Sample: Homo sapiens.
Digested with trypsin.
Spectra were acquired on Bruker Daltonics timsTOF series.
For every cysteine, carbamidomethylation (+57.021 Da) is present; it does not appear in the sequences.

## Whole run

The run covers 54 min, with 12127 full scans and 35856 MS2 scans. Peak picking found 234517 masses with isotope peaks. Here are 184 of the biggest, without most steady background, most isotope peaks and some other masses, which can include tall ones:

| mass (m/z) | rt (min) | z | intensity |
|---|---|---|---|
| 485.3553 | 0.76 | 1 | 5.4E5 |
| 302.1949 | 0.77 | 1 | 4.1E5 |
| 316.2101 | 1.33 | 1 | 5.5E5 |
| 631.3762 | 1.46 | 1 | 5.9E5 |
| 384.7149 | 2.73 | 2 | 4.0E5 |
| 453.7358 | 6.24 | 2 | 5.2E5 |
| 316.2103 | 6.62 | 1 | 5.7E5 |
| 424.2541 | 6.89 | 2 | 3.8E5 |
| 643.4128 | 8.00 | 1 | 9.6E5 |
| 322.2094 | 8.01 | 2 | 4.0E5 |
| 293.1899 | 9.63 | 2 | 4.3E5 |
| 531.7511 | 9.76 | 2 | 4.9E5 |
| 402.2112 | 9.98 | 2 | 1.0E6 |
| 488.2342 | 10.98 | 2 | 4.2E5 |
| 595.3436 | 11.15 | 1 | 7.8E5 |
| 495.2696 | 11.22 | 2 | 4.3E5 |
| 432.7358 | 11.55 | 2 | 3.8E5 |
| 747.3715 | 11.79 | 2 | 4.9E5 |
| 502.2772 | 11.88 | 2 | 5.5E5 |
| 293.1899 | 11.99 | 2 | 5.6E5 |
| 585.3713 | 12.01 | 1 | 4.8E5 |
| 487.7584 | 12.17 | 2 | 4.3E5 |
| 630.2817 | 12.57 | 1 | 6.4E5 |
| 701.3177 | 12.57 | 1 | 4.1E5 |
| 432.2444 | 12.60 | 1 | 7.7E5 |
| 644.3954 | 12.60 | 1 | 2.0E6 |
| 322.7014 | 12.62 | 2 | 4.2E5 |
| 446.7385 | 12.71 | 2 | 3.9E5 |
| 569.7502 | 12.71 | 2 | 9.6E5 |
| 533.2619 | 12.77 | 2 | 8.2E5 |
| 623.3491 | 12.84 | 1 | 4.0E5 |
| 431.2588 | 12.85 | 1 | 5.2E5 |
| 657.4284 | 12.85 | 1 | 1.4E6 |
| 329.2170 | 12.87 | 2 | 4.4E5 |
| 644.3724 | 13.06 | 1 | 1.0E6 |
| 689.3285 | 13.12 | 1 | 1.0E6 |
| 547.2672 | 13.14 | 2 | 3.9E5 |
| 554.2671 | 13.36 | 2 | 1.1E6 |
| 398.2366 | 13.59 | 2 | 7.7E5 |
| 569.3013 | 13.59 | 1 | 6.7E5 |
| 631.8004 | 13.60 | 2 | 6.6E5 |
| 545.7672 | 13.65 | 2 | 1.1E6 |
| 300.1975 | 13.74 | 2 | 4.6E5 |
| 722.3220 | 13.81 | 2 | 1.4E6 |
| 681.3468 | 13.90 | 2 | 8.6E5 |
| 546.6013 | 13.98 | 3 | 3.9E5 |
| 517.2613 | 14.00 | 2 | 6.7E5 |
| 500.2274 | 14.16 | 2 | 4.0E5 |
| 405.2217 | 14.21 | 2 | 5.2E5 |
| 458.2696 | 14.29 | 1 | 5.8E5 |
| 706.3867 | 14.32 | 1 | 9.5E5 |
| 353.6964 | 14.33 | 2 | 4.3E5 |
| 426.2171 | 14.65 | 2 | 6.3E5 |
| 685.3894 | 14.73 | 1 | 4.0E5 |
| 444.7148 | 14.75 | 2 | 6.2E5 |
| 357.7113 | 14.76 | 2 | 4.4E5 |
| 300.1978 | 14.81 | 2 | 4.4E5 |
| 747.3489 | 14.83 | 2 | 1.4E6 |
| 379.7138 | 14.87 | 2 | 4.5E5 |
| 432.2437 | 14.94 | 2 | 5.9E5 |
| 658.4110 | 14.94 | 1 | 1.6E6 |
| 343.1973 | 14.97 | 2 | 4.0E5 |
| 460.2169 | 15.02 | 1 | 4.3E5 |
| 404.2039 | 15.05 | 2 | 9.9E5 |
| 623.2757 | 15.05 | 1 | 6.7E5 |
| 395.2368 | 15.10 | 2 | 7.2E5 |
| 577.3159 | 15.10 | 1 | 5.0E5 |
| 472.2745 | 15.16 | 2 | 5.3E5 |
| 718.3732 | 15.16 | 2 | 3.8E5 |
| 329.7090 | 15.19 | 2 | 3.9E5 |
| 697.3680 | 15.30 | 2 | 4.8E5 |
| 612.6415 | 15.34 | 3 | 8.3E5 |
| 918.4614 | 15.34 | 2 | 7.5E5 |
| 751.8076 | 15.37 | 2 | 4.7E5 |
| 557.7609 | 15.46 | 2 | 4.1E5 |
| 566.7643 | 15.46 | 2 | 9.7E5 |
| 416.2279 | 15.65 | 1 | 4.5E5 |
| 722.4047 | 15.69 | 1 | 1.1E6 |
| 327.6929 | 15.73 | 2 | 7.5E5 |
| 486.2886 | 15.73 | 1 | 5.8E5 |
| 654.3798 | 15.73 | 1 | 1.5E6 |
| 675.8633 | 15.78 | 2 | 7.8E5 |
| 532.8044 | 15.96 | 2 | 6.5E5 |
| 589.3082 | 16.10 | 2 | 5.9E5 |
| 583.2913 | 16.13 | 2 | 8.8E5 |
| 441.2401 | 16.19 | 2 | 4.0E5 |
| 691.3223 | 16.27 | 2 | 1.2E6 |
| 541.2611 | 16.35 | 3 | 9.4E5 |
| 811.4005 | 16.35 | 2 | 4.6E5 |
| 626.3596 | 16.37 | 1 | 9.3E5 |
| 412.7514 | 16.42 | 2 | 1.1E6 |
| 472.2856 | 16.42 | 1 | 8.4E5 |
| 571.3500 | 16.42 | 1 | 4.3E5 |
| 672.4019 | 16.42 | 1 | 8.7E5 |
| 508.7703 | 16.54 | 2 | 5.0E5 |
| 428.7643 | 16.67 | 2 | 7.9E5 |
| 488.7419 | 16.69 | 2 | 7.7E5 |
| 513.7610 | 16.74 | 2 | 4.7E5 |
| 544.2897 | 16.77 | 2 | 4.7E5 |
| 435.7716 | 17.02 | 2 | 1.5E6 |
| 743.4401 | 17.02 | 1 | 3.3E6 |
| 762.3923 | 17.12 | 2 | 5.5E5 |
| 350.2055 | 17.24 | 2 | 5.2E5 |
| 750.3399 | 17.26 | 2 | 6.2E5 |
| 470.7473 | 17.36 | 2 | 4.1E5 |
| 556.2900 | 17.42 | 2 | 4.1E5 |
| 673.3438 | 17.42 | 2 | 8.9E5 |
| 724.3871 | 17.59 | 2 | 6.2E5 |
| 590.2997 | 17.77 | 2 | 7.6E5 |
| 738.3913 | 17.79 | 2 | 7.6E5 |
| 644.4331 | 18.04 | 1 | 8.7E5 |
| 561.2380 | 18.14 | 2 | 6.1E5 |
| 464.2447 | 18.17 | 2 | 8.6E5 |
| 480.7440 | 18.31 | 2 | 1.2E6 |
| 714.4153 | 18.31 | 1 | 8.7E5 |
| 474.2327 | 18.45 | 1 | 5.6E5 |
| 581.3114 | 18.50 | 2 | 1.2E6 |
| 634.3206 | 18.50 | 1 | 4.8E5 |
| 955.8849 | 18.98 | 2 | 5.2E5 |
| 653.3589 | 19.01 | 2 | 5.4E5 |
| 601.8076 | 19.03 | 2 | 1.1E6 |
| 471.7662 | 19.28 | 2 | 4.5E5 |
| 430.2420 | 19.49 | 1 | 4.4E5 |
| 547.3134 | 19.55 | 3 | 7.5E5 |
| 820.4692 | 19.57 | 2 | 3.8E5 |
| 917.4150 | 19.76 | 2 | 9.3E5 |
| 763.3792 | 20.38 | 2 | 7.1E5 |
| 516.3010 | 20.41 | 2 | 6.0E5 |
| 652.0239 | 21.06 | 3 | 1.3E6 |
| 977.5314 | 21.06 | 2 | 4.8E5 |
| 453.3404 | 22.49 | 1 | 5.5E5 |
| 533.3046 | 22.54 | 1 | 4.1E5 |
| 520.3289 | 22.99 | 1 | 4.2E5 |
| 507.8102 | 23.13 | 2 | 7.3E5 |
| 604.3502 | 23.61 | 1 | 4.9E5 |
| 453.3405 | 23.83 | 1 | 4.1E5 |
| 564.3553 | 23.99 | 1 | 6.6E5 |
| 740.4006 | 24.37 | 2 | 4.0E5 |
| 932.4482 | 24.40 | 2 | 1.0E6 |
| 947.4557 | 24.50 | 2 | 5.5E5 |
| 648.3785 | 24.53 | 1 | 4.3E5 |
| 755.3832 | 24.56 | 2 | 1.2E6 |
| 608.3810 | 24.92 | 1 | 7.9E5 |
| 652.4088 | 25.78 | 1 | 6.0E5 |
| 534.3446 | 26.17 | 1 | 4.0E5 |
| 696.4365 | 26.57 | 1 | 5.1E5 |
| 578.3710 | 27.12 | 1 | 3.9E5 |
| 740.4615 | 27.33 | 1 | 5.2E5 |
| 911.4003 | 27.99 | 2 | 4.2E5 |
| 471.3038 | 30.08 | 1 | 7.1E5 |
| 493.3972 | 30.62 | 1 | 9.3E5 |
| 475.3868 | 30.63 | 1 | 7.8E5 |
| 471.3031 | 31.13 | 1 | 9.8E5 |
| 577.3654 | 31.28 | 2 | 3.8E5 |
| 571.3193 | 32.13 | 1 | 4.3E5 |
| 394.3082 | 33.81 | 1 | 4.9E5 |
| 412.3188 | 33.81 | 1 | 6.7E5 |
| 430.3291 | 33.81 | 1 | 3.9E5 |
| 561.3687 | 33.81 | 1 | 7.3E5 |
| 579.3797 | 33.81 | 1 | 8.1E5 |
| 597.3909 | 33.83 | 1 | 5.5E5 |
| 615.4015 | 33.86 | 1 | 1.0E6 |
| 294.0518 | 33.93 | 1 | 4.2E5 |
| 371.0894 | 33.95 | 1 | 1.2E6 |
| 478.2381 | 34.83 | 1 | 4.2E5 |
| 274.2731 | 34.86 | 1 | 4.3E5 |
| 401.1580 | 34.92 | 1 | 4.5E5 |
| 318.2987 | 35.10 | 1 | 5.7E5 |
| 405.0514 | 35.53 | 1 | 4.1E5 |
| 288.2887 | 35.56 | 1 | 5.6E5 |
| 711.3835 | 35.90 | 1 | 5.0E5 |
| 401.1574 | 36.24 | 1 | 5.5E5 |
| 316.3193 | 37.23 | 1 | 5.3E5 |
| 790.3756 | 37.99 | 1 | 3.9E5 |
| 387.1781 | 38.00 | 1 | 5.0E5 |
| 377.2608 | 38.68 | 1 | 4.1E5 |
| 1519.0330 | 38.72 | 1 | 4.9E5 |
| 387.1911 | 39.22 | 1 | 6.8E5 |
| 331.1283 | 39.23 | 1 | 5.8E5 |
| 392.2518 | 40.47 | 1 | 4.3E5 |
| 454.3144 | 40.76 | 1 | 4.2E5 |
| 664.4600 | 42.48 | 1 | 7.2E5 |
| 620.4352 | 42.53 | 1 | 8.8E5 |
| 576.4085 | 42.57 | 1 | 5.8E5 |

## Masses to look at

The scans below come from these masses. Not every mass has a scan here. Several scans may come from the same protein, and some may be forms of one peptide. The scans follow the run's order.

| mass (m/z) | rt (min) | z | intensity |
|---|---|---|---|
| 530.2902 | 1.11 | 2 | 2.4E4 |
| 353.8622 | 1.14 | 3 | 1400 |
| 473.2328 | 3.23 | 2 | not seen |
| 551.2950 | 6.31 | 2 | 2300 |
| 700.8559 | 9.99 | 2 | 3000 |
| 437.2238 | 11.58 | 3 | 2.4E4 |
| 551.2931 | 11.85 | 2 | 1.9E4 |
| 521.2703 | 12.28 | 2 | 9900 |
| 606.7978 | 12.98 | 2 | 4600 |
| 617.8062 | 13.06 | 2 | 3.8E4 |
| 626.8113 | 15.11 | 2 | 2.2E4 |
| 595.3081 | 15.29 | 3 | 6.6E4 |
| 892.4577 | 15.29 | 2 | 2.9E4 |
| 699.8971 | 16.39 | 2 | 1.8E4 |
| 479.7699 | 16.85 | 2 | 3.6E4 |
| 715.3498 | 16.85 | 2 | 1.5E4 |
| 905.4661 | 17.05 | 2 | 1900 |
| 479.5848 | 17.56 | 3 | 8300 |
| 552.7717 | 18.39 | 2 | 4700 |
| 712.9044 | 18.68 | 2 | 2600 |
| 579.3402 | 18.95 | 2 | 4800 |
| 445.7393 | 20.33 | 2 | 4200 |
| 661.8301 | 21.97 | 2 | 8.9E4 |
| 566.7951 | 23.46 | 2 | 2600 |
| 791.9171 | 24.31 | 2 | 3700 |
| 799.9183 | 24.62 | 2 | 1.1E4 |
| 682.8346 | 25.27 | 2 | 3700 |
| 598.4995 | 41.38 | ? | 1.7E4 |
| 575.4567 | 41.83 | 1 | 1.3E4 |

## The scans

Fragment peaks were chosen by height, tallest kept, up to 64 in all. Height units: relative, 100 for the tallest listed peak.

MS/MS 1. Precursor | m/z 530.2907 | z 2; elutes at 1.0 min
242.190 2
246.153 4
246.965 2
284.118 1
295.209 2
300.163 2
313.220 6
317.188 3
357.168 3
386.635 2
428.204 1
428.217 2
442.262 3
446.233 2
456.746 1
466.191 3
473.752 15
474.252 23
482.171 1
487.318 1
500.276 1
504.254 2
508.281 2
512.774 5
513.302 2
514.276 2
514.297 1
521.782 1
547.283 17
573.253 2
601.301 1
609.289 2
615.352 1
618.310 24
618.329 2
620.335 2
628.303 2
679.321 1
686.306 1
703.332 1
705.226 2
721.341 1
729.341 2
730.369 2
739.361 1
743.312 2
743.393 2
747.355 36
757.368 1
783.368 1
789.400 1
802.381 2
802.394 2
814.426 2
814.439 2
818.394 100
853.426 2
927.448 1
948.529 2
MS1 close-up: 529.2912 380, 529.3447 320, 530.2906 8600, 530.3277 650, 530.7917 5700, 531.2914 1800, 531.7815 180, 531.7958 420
Suggested sequence: LKAEATEAAR (secure, 99%)
From: Plectin (PLEC, Q15149)
Identified fragments: 242.190 b2+, 246.153 y2+, 295.209 b3-H2O+, 300.163 y3-NH3+, 313.220 b3+, 317.188 y3+, 428.217 y4-H2O+, 442.262 b4+, 446.233 y4+, 473.752 y9++, 513.302 b5+, 521.782 p-NH3++, 547.283 y5+, 601.301 y6-NH3+, 618.329 y6+, 729.341 y7-H2O+, 743.393 b7+, 747.355 y7+, 814.426 b8+, 818.394 y8+

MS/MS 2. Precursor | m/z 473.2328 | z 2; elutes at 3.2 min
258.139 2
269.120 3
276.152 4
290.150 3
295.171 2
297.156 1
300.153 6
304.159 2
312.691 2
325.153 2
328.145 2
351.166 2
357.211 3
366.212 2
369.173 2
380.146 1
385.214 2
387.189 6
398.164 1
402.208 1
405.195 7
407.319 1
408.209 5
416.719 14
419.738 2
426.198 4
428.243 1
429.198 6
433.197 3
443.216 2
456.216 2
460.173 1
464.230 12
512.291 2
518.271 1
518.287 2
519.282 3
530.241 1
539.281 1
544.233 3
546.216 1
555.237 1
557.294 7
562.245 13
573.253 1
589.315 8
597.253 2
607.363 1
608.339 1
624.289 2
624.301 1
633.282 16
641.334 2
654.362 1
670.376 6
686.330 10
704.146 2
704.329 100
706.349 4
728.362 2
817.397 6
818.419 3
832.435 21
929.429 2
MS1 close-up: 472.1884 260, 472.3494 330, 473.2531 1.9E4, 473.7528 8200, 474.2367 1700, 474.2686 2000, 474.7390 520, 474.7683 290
Suggested sequence: QLAAEEER (secure, 99%)
From: Plectin (PLEC, Q15149)
Identified fragments: 295.171 b3-H2O+, 304.159 y2+, 366.212 b4-H2O+, 433.197 y3+, 464.230 p-H2O++, 544.233 y4-H2O+, 562.245 y4+, 624.301 b6-H2O+, 633.282 y5+, 704.329 y6+, 817.397 y7+
Probable co-eluting peptide: LKDAIEEK (2+, m/z 473.26): 276.152 y2+, 357.211 b3+, 405.195 y3+, 589.315 y5+, 670.376 b6+, 832.435 y7+

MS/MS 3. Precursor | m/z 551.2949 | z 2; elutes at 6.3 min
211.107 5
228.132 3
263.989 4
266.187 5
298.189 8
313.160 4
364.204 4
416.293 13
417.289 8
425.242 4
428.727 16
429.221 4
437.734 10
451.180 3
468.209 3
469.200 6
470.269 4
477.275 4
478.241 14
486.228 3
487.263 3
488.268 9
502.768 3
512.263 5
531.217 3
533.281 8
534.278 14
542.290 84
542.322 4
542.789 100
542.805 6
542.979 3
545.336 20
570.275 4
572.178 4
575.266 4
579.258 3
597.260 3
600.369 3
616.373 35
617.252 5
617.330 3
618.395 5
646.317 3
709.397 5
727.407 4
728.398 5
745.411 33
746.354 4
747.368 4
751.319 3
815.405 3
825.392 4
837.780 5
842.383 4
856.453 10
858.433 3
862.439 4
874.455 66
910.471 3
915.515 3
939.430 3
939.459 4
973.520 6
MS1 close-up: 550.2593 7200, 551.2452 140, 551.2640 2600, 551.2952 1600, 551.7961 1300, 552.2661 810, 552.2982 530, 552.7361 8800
Suggested sequence: QVEEAERLK (secure, 99%)
From: Plectin (PLEC, Q15149)
Identified fragments: 211.107 b2-NH3+, 228.132 b2+, 364.204 y6-H2O++, 416.293 y3+, 428.727 y7-H2O++, 429.221 y7-NH3++, 437.734 y7++, 468.209 b4-H2O+, 470.269 int AERL, 478.241 b8++, 486.228 int EAER, 487.263 y8++, 542.290 p-H2O++, 542.789 p-NH3++, 545.336 y4+, 616.373 y5+, 727.407 y6-H2O+, 728.398 y6-NH3+, 745.411 y6+, 842.383 b7+, 856.453 y7-H2O+, 874.455 y7+, 973.520 y8+

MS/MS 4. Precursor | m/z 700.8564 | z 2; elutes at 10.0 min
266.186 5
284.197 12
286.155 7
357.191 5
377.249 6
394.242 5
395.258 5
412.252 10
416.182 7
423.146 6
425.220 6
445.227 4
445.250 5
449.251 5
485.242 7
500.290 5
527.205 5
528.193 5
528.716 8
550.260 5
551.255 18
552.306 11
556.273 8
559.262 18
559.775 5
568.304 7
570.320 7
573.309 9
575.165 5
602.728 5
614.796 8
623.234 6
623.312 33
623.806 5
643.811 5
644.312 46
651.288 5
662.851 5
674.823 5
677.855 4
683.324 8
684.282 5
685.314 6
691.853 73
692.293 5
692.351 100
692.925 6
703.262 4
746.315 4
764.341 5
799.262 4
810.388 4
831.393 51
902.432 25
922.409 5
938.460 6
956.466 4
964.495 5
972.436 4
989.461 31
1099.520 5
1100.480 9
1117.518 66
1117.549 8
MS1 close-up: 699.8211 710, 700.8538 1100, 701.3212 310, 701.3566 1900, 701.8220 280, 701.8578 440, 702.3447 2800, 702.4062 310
Suggested sequence: (+42.01)-LKQSAEEQAQAR (favoured, 80%)
From: Plectin (PLEC, Q15149), if the peptide is right
Identified fragments: 266.186 b2-H2O+, 284.197 b2+, 357.191 y3-NH3+, 394.242 b3-H2O+, 412.252 b3+, 445.250 y4+, 550.260 y10-H2O++, 552.306 b5-H2O+, 559.262 y10++, 570.320 b5+, 573.309 y5+, 614.796 y11-NH3++, 623.312 y11++, 685.314 y6-NH3+, 691.853 p-H2O++, 692.351 p-NH3++, 810.388 b7-H2O+, 831.393 y7+, 902.432 y8+, 938.460 b8-H2O+, 956.466 b8+, 972.436 y9-NH3+, 989.461 y9+, 1099.520 y10-H2O+, 1100.480 y10-NH3+, 1117.518 y10+

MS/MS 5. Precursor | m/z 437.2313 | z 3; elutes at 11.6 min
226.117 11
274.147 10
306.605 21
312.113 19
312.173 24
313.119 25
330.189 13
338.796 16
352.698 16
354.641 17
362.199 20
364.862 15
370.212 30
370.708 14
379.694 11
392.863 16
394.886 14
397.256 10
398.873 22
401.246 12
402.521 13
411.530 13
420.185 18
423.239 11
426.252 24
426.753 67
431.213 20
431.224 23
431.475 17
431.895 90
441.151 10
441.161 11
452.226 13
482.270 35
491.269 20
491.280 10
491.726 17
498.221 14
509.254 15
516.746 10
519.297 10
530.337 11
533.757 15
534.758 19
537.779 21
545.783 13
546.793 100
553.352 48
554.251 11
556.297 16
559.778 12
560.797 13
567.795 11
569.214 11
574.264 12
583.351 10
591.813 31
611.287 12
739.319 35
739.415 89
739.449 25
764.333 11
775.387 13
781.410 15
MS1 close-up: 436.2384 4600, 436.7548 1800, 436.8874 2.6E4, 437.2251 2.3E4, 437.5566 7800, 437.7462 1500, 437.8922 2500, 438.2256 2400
Suggested sequence: QAEEIGEKLHR (secure, 99%)
From: Plectin (PLEC, Q15149)
Identified fragments: 312.113 b3-NH3+, 312.173 y2+, 370.212 y6++, 426.753 y7++, 431.224 p-H2O+++, 441.161 b4-NH3+, 482.270 y8-H2O++, 491.269 y8++, 546.793 y9-H2O++, 553.352 y4+, 559.778 b10-NH3++, 739.319 b7-H2O+, 739.415 y6+

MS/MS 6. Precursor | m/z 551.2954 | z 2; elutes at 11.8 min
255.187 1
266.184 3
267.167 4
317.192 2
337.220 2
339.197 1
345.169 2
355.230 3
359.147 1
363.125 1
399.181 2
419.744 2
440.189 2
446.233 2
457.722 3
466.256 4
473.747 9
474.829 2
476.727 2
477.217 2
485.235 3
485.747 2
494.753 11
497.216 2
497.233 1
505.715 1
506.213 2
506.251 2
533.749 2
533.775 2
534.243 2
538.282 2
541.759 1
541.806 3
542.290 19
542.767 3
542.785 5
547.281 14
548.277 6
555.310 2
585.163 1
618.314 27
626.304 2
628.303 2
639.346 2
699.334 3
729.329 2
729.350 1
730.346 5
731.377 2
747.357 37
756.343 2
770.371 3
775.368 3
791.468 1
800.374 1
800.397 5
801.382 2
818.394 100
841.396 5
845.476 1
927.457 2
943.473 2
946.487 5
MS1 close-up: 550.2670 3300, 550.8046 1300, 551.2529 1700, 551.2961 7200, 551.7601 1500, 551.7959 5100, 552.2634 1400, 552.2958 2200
Relative to scan 1, this peptide measures about 42.01 Da heavier. Recurring here: scan 1's y3+, y4+, y5+, y6+, y7+, y8+ and y9++. Shifted by that mass: that scan's b3+ to 355.230, b5+ to 555.310.
Suggested sequence: (+42.01)-LKAEATEAAR (probable, 85%)
From: Plectin (PLEC, Q15149)
Identified fragments: 266.184 b2-H2O+, 267.167 b2-NH3+, 317.192 y3+, 337.220 b3-H2O+, 355.230 b3+, 446.233 y4+, 466.256 b4-H2O+, 473.747 y9++, 538.282 b5-NH3+, 542.290 p-H2O++, 542.785 p-NH3++, 547.281 y5+, 555.310 b5+, 618.314 y6+, 729.350 y7-H2O+, 747.357 y7+, 800.374 y8-H2O+, 818.394 y8+, 946.487 y9+

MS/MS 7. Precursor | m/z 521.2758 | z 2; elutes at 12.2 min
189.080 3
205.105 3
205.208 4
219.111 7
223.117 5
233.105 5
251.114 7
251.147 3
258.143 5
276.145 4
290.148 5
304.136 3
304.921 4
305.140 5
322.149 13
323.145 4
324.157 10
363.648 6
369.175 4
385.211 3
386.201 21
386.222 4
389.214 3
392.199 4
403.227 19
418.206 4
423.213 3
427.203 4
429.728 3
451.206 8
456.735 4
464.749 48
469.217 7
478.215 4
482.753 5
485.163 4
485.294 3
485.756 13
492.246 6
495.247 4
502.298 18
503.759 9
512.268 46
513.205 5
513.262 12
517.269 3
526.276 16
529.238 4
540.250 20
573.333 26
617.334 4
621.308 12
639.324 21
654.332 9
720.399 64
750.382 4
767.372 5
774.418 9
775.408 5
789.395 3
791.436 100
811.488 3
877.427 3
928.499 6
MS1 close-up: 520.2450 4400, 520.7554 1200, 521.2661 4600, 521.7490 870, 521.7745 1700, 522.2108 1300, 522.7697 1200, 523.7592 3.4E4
Suggested sequence: (+42.01)-AHAFAVQQK (probable, 85%)
From: Plectin (PLEC, Q15149)
Identified fragments: 219.111 int AF, 223.117 a2+, 233.105 b2-H2O+, 251.114 b2+, 258.143 y2-NH3+, 290.148 int AFA, 304.136 b3-H2O+, 322.149 b3+, 386.201 y3-NH3+, 389.214 int AFAV, 403.227 y3+, 427.203 int HAFA, 451.206 b4-H2O+, 464.749 y8++, 469.217 b4+, 502.298 y4+, 512.268 p-H2O++, 540.250 b5+, 573.333 y5+, 621.308 b6-H2O+, 639.324 b6+, 720.399 y6+, 767.372 b7+, 774.418 y7-NH3+, 791.436 y7+, 877.427 b8-H2O+, 928.499 y8+

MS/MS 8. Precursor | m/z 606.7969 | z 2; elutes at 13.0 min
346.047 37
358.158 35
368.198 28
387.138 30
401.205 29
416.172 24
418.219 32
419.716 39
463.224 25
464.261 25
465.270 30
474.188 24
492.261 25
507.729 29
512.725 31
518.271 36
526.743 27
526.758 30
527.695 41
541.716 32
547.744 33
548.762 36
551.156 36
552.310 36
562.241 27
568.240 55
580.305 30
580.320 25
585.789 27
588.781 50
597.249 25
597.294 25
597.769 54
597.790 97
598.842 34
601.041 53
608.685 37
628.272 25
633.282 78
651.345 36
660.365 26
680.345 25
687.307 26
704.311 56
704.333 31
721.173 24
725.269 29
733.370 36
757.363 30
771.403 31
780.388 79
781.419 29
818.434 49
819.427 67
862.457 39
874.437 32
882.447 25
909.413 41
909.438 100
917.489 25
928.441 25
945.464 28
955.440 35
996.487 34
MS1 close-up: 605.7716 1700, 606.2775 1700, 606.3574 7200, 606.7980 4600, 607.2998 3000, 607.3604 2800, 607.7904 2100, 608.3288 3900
Suggested sequence: (-17.03)-QRQLAAEEER (secure, 99%)
From: Plectin (PLEC, Q15149)
Identified fragments: 368.198 a3+, 416.172 y3-NH3+, 492.261 b4-NH3+, 562.241 y4+, 580.320 b5+, 597.790 p-H2O++, 633.282 y5+, 651.345 b6+, 687.307 y6-NH3+, 704.311 y6+, 780.388 b7+, 909.438 b8+, 928.441 y8-NH3+, 945.464 y8+

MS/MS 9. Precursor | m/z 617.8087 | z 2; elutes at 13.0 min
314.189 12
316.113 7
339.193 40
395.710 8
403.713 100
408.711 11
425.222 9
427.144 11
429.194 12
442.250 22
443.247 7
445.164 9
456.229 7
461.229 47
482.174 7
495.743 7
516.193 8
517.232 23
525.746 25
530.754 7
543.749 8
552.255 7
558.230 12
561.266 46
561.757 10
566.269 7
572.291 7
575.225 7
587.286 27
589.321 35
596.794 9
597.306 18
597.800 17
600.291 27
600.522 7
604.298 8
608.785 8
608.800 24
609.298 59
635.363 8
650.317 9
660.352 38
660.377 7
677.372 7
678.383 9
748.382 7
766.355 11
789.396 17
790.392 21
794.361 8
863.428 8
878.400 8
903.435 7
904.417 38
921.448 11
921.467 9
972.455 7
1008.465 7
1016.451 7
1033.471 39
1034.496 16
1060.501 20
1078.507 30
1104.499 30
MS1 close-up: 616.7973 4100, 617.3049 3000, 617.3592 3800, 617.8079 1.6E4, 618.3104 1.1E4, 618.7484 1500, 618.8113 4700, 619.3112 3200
Suggested sequence: LAEDEAFQRR (secure, 99%)
From: Plectin (PLEC, Q15149)
Identified fragments: 314.189 y2-NH3+, 316.113 int AED, 339.193 y5++, 403.713 y6++, 429.194 b4+, 442.250 y3-NH3+, 461.229 y7++, 517.232 y8-NH3++, 525.746 y8++, 530.754 b9++, 552.255 y9-H2O++, 558.230 b5+, 561.266 y9++, 589.321 y4-NH3+, 608.800 p-H2O++, 609.298 p-NH3++, 660.352 y5-NH3+, 677.372 y5+, 789.396 y6-NH3+, 903.435 y7-H2O+, 904.417 y7-NH3+, 921.448 y7+, 1033.471 y8-NH3+, 1060.501 b9+, 1104.499 y9-NH3+

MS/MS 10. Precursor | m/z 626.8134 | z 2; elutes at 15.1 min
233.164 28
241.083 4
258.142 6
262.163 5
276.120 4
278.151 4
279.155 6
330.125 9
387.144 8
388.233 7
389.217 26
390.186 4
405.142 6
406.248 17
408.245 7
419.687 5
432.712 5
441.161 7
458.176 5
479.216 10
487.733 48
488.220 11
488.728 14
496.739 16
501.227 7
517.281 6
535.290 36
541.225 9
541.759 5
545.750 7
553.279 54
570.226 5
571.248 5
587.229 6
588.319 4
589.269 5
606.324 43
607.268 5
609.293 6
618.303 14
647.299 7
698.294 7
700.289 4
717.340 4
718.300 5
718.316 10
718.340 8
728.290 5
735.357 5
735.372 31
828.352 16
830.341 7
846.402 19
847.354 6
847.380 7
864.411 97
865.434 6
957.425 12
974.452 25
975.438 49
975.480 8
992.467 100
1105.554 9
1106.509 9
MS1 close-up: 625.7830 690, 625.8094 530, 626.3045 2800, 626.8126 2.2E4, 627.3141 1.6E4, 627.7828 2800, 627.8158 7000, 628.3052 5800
Suggested sequence: FLQEEAEKMK (secure, 99%)
From: Plectin (PLEC, Q15149)
Identified fragments: 233.164 a2+, 258.142 int EK, 278.151 y2+, 389.217 b3+, 406.248 y3+, 432.712 y7++, 487.733 y8-H2O++, 488.220 y8-NH3++, 496.739 y8++, 501.227 b4-NH3+, 517.281 y4-H2O+, 535.290 y4+, 553.279 y9++, 588.319 y5-H2O+, 606.324 y5+, 618.303 p-NH3++, 647.299 b5+, 718.340 b6+, 735.372 y6+, 830.341 b7-NH3+, 846.402 y7-H2O+, 847.380 b7+, 864.411 y7+, 974.452 y8-H2O+, 975.438 y8-NH3+, 975.480 b8+, 992.467 y8+, 1105.554 y9+, 1106.509 b9+

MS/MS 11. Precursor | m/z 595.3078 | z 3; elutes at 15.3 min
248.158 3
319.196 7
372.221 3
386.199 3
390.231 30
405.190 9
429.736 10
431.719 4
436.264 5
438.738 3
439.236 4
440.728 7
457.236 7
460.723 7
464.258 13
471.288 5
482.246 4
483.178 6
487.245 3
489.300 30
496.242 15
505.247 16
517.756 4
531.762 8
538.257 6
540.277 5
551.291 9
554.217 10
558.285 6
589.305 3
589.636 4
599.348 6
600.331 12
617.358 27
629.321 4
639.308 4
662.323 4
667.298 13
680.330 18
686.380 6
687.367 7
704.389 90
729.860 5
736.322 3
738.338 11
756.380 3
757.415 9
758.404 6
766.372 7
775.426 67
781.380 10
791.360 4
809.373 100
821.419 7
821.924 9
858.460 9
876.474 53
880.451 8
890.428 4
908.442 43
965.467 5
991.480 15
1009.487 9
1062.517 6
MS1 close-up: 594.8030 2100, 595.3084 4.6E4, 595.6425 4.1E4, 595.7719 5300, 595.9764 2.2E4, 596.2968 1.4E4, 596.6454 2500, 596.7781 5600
Suggested sequence: AALAHSEEVTASQVAATK (secure, 99%)
From: Plectin (PLEC, Q15149)
Identified fragments: 248.158 y2+, 319.196 y3+, 372.221 y4-H2O+, 386.199 int ASQV, 390.231 y4+, 405.190 b8++, 429.736 y9-H2O++, 436.264 a5+, 438.738 y9++, 464.258 b5+, 471.288 y5-H2O+, 483.178 int HSEE, 489.300 y5+, 496.242 b10-H2O++, 505.247 b10++, 531.762 b11-H2O++, 551.291 b6+, 589.305 p-H2O+++, 589.636 p-NH3+++, 599.348 y6-H2O+, 600.331 y6-NH3+, 617.358 y6+, 639.308 b13-H2O++, 662.323 b7-H2O+, 680.330 b7+, 686.380 y7-H2O+, 687.367 y7-NH3+, 704.389 y7+, 757.415 y8-H2O+, 758.404 y8-NH3+, 775.426 y8+, 781.380 a8+, 791.360 b8-H2O+, 809.373 b8+, 821.419 y16++, 821.924 y16++ isotope, 858.460 y9-H2O+, 876.474 y9+, 880.451 a9+, 890.428 b9-H2O+, 908.442 b9+, 991.480 b10-H2O+, 1009.487 b10+, 1062.517 b11-H2O+

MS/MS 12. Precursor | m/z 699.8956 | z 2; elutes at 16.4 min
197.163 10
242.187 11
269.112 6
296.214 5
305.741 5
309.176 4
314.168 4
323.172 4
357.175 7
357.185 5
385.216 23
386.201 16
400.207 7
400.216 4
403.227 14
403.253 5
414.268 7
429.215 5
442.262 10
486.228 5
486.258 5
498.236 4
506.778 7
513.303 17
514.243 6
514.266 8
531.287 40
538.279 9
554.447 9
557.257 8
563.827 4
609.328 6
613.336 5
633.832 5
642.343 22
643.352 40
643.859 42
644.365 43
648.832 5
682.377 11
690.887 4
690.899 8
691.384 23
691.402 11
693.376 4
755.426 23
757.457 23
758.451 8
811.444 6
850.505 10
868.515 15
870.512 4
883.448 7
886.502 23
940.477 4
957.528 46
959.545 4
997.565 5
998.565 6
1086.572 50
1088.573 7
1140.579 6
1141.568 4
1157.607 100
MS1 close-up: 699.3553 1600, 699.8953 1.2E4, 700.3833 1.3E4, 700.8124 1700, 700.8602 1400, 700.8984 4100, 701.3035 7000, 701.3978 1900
Suggested sequence: LKAEAELLQQQK (secure, 99%)
From: Plectin (PLEC, Q15149)
Identified fragments: 242.187 b2+, 314.168 int AEL, 385.216 y3-H2O+, 386.201 y3-NH3+, 400.216 int KAEA, 403.227 y3+, 414.268 a4+, 442.262 b4+, 513.303 b5+, 514.266 y4-NH3+, 531.287 y4+, 642.343 b6+, 643.352 y11++, 643.859 y11++ isotope, 644.365 y5+, 690.899 p-H2O++, 691.384 p-NH3++, 691.402 p-H2O++ isotope, 755.426 b7+, 757.457 y6+, 850.505 b8-H2O+, 868.515 b8+, 886.502 y7+, 957.528 y8+, 1086.572 y9+, 1140.579 y10-NH3+, 1157.607 y10+

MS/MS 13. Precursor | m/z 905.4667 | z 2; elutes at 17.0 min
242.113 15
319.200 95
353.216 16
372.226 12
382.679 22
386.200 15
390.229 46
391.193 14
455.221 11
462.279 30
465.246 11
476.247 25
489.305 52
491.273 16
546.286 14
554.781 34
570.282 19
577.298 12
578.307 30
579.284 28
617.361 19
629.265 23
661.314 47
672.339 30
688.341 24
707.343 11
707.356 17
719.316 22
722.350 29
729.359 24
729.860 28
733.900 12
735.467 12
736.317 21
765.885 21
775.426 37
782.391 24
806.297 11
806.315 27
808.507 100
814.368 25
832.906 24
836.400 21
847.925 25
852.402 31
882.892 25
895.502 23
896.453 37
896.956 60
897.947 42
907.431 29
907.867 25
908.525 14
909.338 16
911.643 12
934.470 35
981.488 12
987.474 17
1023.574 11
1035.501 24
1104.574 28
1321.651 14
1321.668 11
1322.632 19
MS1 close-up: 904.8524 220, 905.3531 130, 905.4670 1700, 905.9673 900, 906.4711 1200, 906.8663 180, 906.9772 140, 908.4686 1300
Suggested sequence: unassigned

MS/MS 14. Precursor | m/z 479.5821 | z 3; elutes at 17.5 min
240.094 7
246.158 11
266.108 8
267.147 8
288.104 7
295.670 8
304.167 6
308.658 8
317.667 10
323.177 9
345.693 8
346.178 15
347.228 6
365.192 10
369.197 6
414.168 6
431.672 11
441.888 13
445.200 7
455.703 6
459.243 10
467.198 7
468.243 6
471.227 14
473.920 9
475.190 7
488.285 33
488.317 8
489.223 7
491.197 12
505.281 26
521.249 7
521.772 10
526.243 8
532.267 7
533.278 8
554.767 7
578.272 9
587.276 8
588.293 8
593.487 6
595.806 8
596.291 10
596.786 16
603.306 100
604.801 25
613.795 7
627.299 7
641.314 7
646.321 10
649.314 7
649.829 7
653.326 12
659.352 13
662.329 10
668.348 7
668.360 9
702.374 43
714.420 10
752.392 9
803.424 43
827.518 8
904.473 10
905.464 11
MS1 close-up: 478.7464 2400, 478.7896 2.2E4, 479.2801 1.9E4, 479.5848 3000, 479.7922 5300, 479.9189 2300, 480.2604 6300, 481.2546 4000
Suggested sequence: (+26.02)-LAQGHTTVDELAR (favoured, 65%)
From: Plectin (PLEC, Q15149), if the peptide is right
Identified fragments: 246.158 y2+, 267.147 b5++, 308.658 b6-H2O++, 317.667 b6++, 473.920 p-NH3+++, 488.285 y4+, 533.278 b5+, 603.306 y5+, 604.801 y11-H2O++, 702.374 y6+, 803.424 y7+, 904.473 y8+

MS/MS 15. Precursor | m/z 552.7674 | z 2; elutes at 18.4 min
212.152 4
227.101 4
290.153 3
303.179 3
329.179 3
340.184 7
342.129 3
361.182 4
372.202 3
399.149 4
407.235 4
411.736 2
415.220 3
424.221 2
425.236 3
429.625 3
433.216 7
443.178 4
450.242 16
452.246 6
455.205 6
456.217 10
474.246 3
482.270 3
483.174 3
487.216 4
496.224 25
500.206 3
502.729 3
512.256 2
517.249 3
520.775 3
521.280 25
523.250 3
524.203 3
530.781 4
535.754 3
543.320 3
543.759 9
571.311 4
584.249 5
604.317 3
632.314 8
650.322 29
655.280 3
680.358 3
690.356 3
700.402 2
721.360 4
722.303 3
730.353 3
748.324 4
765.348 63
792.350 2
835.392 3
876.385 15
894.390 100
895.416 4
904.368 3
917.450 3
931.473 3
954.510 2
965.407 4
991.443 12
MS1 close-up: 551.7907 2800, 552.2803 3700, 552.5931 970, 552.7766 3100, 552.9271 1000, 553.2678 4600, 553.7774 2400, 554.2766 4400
Suggested sequence: not identified

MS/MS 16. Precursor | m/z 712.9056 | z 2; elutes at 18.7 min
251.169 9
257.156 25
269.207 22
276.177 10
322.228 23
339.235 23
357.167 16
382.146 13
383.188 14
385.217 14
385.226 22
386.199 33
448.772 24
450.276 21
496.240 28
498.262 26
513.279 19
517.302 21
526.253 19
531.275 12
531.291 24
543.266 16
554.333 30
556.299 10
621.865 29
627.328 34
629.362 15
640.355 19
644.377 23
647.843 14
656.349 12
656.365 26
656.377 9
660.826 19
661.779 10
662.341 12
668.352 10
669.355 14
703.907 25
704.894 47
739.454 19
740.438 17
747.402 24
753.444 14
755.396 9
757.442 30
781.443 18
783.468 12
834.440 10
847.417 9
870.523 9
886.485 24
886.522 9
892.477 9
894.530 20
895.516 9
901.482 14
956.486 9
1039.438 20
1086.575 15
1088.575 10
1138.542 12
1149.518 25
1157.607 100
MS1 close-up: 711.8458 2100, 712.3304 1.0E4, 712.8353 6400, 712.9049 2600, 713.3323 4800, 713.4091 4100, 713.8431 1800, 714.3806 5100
Compared with scan 12, the neutral mass is about 26.02 Da heavier. Shared peaks include scan 12's y4+, y5+, y6+, y7+, y9+ and y10+. Shifted by that mass: that scan's b6+ to 668.352, b7+ to 781.443, b8+ to 894.530.
Suggested sequence: (+26.02)-LKAEAELLQQQK (probable, 85%)
From: Plectin (PLEC, Q15149)
Identified fragments: 251.169 b2-NH3+, 339.235 b3+, 385.217 y3-H2O+, 386.199 y3-NH3+, 450.276 b4-H2O+, 498.262 int LQQQ, 531.291 y4+, 644.377 y5+, 668.352 b6+, 703.907 p-H2O++, 740.438 y6-NH3+, 753.444 a7+, 757.442 y6+, 781.443 b7+, 886.485 y7+, 894.530 b8+, 1086.575 y9+, 1157.607 y10+

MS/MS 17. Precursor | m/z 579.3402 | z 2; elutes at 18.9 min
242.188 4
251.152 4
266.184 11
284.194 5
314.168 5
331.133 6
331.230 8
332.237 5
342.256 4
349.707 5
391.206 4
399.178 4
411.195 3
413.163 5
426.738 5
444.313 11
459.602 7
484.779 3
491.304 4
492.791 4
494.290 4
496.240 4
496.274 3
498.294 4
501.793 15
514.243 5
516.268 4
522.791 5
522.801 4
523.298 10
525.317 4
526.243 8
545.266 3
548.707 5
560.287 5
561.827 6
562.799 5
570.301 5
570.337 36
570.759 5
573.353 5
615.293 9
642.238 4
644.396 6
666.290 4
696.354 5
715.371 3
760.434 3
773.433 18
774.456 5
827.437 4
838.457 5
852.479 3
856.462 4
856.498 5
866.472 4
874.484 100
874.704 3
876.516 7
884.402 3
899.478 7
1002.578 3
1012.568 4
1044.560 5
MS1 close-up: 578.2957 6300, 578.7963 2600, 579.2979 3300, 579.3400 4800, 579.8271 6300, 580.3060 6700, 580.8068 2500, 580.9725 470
Suggested sequence: (+42.01)-LKTEAEIALK (probable, 85%)
From: Plectin (PLEC, Q15149)
Identified fragments: 266.184 b2-H2O+, 284.194 b2+, 314.168 int AEI, 331.230 y3+, 444.313 y4+, 492.791 y9-H2O++, 496.274 b4-H2O+, 501.793 y9++, 570.337 p-H2O++, 573.353 y5+, 644.396 y6+, 696.354 b6-H2O+, 773.433 y7+, 827.437 b7+, 856.462 y8-H2O+, 874.484 y8+, 1002.578 y9+

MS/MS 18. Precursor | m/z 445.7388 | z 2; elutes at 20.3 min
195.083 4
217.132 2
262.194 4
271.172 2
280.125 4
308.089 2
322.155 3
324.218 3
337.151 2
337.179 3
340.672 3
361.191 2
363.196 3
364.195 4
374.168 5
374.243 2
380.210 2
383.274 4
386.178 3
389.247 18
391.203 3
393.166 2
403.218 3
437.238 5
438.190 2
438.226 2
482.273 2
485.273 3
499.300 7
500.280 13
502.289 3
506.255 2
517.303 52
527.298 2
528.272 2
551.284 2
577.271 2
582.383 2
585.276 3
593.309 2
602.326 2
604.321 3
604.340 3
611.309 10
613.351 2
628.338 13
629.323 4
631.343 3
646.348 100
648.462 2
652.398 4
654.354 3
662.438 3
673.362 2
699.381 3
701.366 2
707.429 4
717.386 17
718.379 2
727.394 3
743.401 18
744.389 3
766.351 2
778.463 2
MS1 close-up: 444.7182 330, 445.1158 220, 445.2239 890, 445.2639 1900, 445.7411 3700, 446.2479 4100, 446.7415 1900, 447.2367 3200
Suggested sequence: (+26.02)-FAEQTLR (probable, 90%)
From: Plectin (PLEC, Q15149)
Identified fragments: 217.132 a2+, 271.172 y2-NH3+, 374.168 b3+, 389.247 y3+, 499.300 y4-H2O+, 500.280 y4-NH3+, 517.303 y4+, 628.338 y5-H2O+, 629.323 y5-NH3+, 646.348 y5+, 699.381 y6-H2O+, 717.386 y6+

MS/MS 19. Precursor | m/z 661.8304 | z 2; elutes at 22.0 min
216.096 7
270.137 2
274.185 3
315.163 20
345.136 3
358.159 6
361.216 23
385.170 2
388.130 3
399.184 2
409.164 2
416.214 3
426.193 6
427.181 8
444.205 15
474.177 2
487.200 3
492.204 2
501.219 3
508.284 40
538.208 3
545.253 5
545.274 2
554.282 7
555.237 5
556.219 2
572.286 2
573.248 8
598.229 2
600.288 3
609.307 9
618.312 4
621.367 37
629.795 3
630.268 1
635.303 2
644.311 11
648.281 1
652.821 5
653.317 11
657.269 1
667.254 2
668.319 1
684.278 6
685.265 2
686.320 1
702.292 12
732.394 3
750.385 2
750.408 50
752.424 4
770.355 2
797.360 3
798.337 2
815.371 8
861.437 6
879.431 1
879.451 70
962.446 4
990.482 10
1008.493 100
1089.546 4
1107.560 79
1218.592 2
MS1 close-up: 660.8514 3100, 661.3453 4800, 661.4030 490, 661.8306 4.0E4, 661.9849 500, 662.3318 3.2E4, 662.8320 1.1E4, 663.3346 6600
Suggested sequence: SQVEEELFSVR (secure, 99%)
From: Plectin (PLEC, Q15149)
Identified fragments: 216.096 b2+, 274.185 y2+, 315.163 b3+, 358.159 int VEE, 361.216 y3+, 388.130 int EEE, 416.214 a4+, 426.193 b4-H2O+, 427.181 b4-NH3+, 444.205 b4+, 487.200 int VEEE, 501.219 int EEEL, 508.284 y4+, 545.253 a5+, 545.274 y9-H2O++, 554.282 y9++, 555.237 b5-H2O+, 556.219 b5-NH3+, 573.248 b5+, 609.307 y10-H2O++, 618.312 y10++, 621.367 y5+, 652.821 p-H2O++, 653.317 p-NH3++, 684.278 b6-H2O+, 685.265 b6-NH3+, 702.292 b6+, 732.394 y6-H2O+, 750.408 y6+, 797.360 b7-H2O+, 798.337 b7-NH3+, 815.371 b7+, 861.437 y7-H2O+, 879.451 y7+, 962.446 b8+, 990.482 y8-H2O+, 1008.493 y8+, 1089.546 y9-H2O+, 1107.560 y9+, 1218.592 y10-NH3+

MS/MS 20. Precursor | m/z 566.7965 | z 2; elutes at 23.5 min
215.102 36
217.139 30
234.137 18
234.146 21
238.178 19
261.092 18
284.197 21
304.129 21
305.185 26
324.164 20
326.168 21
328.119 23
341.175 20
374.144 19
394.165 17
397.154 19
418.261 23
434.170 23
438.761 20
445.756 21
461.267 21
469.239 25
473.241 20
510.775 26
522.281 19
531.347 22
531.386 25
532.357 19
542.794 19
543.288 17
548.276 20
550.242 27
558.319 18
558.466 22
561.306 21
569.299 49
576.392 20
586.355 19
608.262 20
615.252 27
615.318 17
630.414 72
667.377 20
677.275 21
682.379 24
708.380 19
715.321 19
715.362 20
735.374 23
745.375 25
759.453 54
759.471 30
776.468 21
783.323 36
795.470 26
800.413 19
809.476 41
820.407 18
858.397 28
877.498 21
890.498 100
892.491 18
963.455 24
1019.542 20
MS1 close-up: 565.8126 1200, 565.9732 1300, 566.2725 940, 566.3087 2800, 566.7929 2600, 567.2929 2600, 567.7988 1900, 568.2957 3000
Suggested sequence: (+42.01)-AEMEVLLASK (probable, 85%)
From: Plectin (PLEC, Q15149)
Identified fragments: 215.102 a2+, 234.146 y2+, 305.185 y3+, 374.144 b3+, 418.261 y4+, 445.756 y8++, 473.241 int MEVL, 531.347 y5+, 630.414 y6+, 715.321 b6+, 759.453 y7+, 890.498 y8+, 1019.542 y9+

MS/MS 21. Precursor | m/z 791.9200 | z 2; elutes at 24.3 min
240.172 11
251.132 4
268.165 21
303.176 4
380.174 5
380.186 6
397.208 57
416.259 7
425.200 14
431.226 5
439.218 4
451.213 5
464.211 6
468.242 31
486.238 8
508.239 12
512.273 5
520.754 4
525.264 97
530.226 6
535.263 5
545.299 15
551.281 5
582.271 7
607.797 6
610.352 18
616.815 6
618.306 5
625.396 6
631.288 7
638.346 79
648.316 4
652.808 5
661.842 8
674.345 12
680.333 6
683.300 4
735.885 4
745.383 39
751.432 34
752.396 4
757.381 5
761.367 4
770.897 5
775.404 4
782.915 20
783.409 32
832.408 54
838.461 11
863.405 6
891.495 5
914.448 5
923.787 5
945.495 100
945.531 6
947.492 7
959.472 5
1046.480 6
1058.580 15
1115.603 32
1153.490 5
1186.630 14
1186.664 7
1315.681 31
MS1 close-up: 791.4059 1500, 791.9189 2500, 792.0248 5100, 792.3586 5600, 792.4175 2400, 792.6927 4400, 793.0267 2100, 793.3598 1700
Suggested sequence: (+26.02)-LQEAGILSAEELQR (probable, 90%)
From: Plectin (PLEC, Q15149)
Identified fragments: 240.172 a2+, 268.165 b2+, 303.176 y2+, 397.208 b3+, 416.259 y3+, 451.213 b4-NH3+, 468.242 b4+, 508.239 b5-NH3+, 525.264 b5+, 545.299 y4+, 610.352 a6+, 638.346 b6+, 674.345 y5+, 745.383 y6+, 751.432 b7+, 782.915 p-H2O++, 783.409 p-NH3++, 832.408 y7+, 838.461 b8+, 891.495 b9-H2O+, 945.495 y8+, 1058.580 y9+, 1115.603 y10+, 1186.630 y11+, 1315.681 y12+

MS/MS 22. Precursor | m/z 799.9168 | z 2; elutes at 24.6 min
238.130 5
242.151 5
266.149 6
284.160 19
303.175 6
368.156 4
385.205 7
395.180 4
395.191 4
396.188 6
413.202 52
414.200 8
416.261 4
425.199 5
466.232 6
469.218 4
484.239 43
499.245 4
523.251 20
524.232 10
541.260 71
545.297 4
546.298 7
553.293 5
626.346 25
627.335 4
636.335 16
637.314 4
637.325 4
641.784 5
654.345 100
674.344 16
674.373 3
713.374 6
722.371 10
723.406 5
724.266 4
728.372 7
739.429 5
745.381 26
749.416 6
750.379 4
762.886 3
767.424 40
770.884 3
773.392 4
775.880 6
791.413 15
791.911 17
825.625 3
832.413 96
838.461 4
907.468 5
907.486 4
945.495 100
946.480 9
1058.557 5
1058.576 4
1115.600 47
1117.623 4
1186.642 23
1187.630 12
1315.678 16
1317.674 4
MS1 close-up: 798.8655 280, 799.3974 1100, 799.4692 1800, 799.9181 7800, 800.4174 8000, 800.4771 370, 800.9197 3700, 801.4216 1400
Against scan 21, the neutral mass is about 15.99 Da heavier. Shared peaks include scan 21's y5+, y6+, y7+, y8+, y9+, y10+, y11+ and y12+. Shifted by that mass: that scan's b2+ to 284.160, b3+ to 413.202, b4+ to 484.239, b5+ to 541.260, b6+ to 654.345.
Suggested sequence: (+42.01)-LQEAGILSAEELQR (favoured, 70%)
From: Plectin (PLEC, Q15149), if the peptide is right
Identified fragments: 242.151 int LQ, 266.149 b2-H2O+, 284.160 b2+, 303.175 y2+, 385.205 a3+, 395.191 b3-H2O+, 413.202 b3+, 416.261 y3+, 466.232 b4-H2O+, 484.239 b4+, 523.251 b5-H2O+, 524.232 b5-NH3+, 541.260 b5+, 545.297 y4+, 626.346 a6+, 636.335 b6-H2O+, 637.314 b6-NH3+, 654.345 b6+, 674.344 y5+, 713.374 y13-H2O++, 722.371 y13++, 739.429 a7+, 745.381 y6+, 749.416 b7-H2O+, 767.424 b7+, 791.413 p-NH3++, 791.911 p-NH3++ isotope, 832.413 y7+, 907.486 b9-H2O+, 945.495 y8+, 1058.576 y9+, 1115.600 y10+, 1186.642 y11+, 1315.678 y12+

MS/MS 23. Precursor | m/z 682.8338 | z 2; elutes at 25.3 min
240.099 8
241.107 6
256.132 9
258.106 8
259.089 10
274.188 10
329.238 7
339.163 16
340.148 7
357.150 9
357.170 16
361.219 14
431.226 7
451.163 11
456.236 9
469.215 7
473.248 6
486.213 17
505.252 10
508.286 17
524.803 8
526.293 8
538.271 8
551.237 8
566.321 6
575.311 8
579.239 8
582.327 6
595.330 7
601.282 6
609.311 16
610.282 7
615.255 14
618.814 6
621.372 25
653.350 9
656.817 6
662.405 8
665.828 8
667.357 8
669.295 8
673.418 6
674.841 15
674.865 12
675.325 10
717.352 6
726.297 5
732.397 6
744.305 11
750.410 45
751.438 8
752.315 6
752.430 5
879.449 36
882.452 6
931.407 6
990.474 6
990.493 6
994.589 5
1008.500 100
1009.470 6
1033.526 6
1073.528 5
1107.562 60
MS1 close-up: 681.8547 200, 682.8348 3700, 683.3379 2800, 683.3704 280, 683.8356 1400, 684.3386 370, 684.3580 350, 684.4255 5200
Relative to scan 19, the neutral mass is about 42.01 Da heavier. Shared peaks include scan 19's y2+, y3+, y4+, y5+, y6+, y7+, y8+ and y9+. Shifted by that mass: that scan's b2+ to 258.106, b4+ to 486.213, b5+ to 615.255, b6+ to 744.305.
Suggested sequence: (+42.01)-SQVEEELFSVR (probable, 85%)
From: Plectin (PLEC, Q15149)
Identified fragments: 240.099 b2-H2O+, 258.106 b2+, 259.089 int EE, 274.188 y2+, 339.163 b3-H2O+, 340.148 b3-NH3+, 361.219 y3+, 431.226 y7-H2O++, 486.213 b4+, 508.286 y4+, 609.311 y10-H2O++, 615.255 b5+, 621.372 y5+, 726.297 b6-H2O+, 732.397 y6-H2O+, 744.305 b6+, 750.410 y6+, 879.449 y7+, 990.493 y8-H2O+, 1008.500 y8+, 1107.562 y9+

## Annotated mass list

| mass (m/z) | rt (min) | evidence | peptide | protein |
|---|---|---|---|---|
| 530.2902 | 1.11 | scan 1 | LKAEATEAAR | PLEC |
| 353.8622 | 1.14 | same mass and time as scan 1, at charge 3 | LKAEATEAAR | PLEC |
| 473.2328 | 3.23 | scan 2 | QLAAEEER | PLEC |
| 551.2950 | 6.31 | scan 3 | QVEEAERLK | PLEC |
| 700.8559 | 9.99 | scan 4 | (+42.01)-LKQSAEEQAQAR (uncertain) | PLEC, if the peptide is right |
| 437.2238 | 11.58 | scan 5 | QAEEIGEKLHR | PLEC |
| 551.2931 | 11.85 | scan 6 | (+42.01)-LKAEATEAAR | PLEC |
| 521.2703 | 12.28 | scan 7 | (+42.01)-AHAFAVQQK | PLEC |
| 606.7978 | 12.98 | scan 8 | (-17.03)-QRQLAAEEER | PLEC |
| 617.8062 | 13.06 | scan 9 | LAEDEAFQRR | PLEC |
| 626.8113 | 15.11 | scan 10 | FLQEEAEKMK | PLEC |
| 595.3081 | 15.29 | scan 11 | AALAHSEEVTASQVAATK | PLEC |
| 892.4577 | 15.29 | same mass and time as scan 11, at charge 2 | AALAHSEEVTASQVAATK | PLEC |
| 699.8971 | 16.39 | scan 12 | LKAEAELLQQQK | PLEC |
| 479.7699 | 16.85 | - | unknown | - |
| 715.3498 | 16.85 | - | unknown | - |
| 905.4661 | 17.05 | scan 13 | unknown | - |
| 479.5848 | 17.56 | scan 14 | (+26.02)-LAQGHTTVDELAR (uncertain) | PLEC, if the peptide is right |
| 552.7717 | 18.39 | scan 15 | unknown | - |
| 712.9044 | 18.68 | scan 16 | (+26.02)-LKAEAELLQQQK | PLEC |
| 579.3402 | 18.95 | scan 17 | (+42.01)-LKTEAEIALK | PLEC |
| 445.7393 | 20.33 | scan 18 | (+26.02)-FAEQTLR | PLEC |
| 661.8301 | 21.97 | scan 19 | SQVEEELFSVR | PLEC |
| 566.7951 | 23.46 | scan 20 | (+42.01)-AEMEVLLASK | PLEC |
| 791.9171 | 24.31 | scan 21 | (+26.02)-LQEAGILSAEELQR | PLEC |
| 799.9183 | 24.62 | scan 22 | (+42.01)-LQEAGILSAEELQR (uncertain) | PLEC, if the peptide is right |
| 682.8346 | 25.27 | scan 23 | (+42.01)-SQVEEELFSVR | PLEC |
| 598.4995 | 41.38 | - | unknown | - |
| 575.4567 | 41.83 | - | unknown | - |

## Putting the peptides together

- Scans 1, 2, 3, 5, 6, 7, 8, 9, 10, 11, 12, 16, 17, 18, 19, 20, 21 and 23: 15 peptides of Plectin (PLEC, Q15149). These scans cover residues 1899-1908, 1985-1994, 2006-2015, 2109-2118, 2190-2198, 2247-2255, 2310-2316, 2349-2358, 2361-2371, 2402-2411, 2462-2473, 2546-2556, 2744-2761 and 2795-2808 of its 4684 residues. Scans 4, 14 and 22 may belong here too.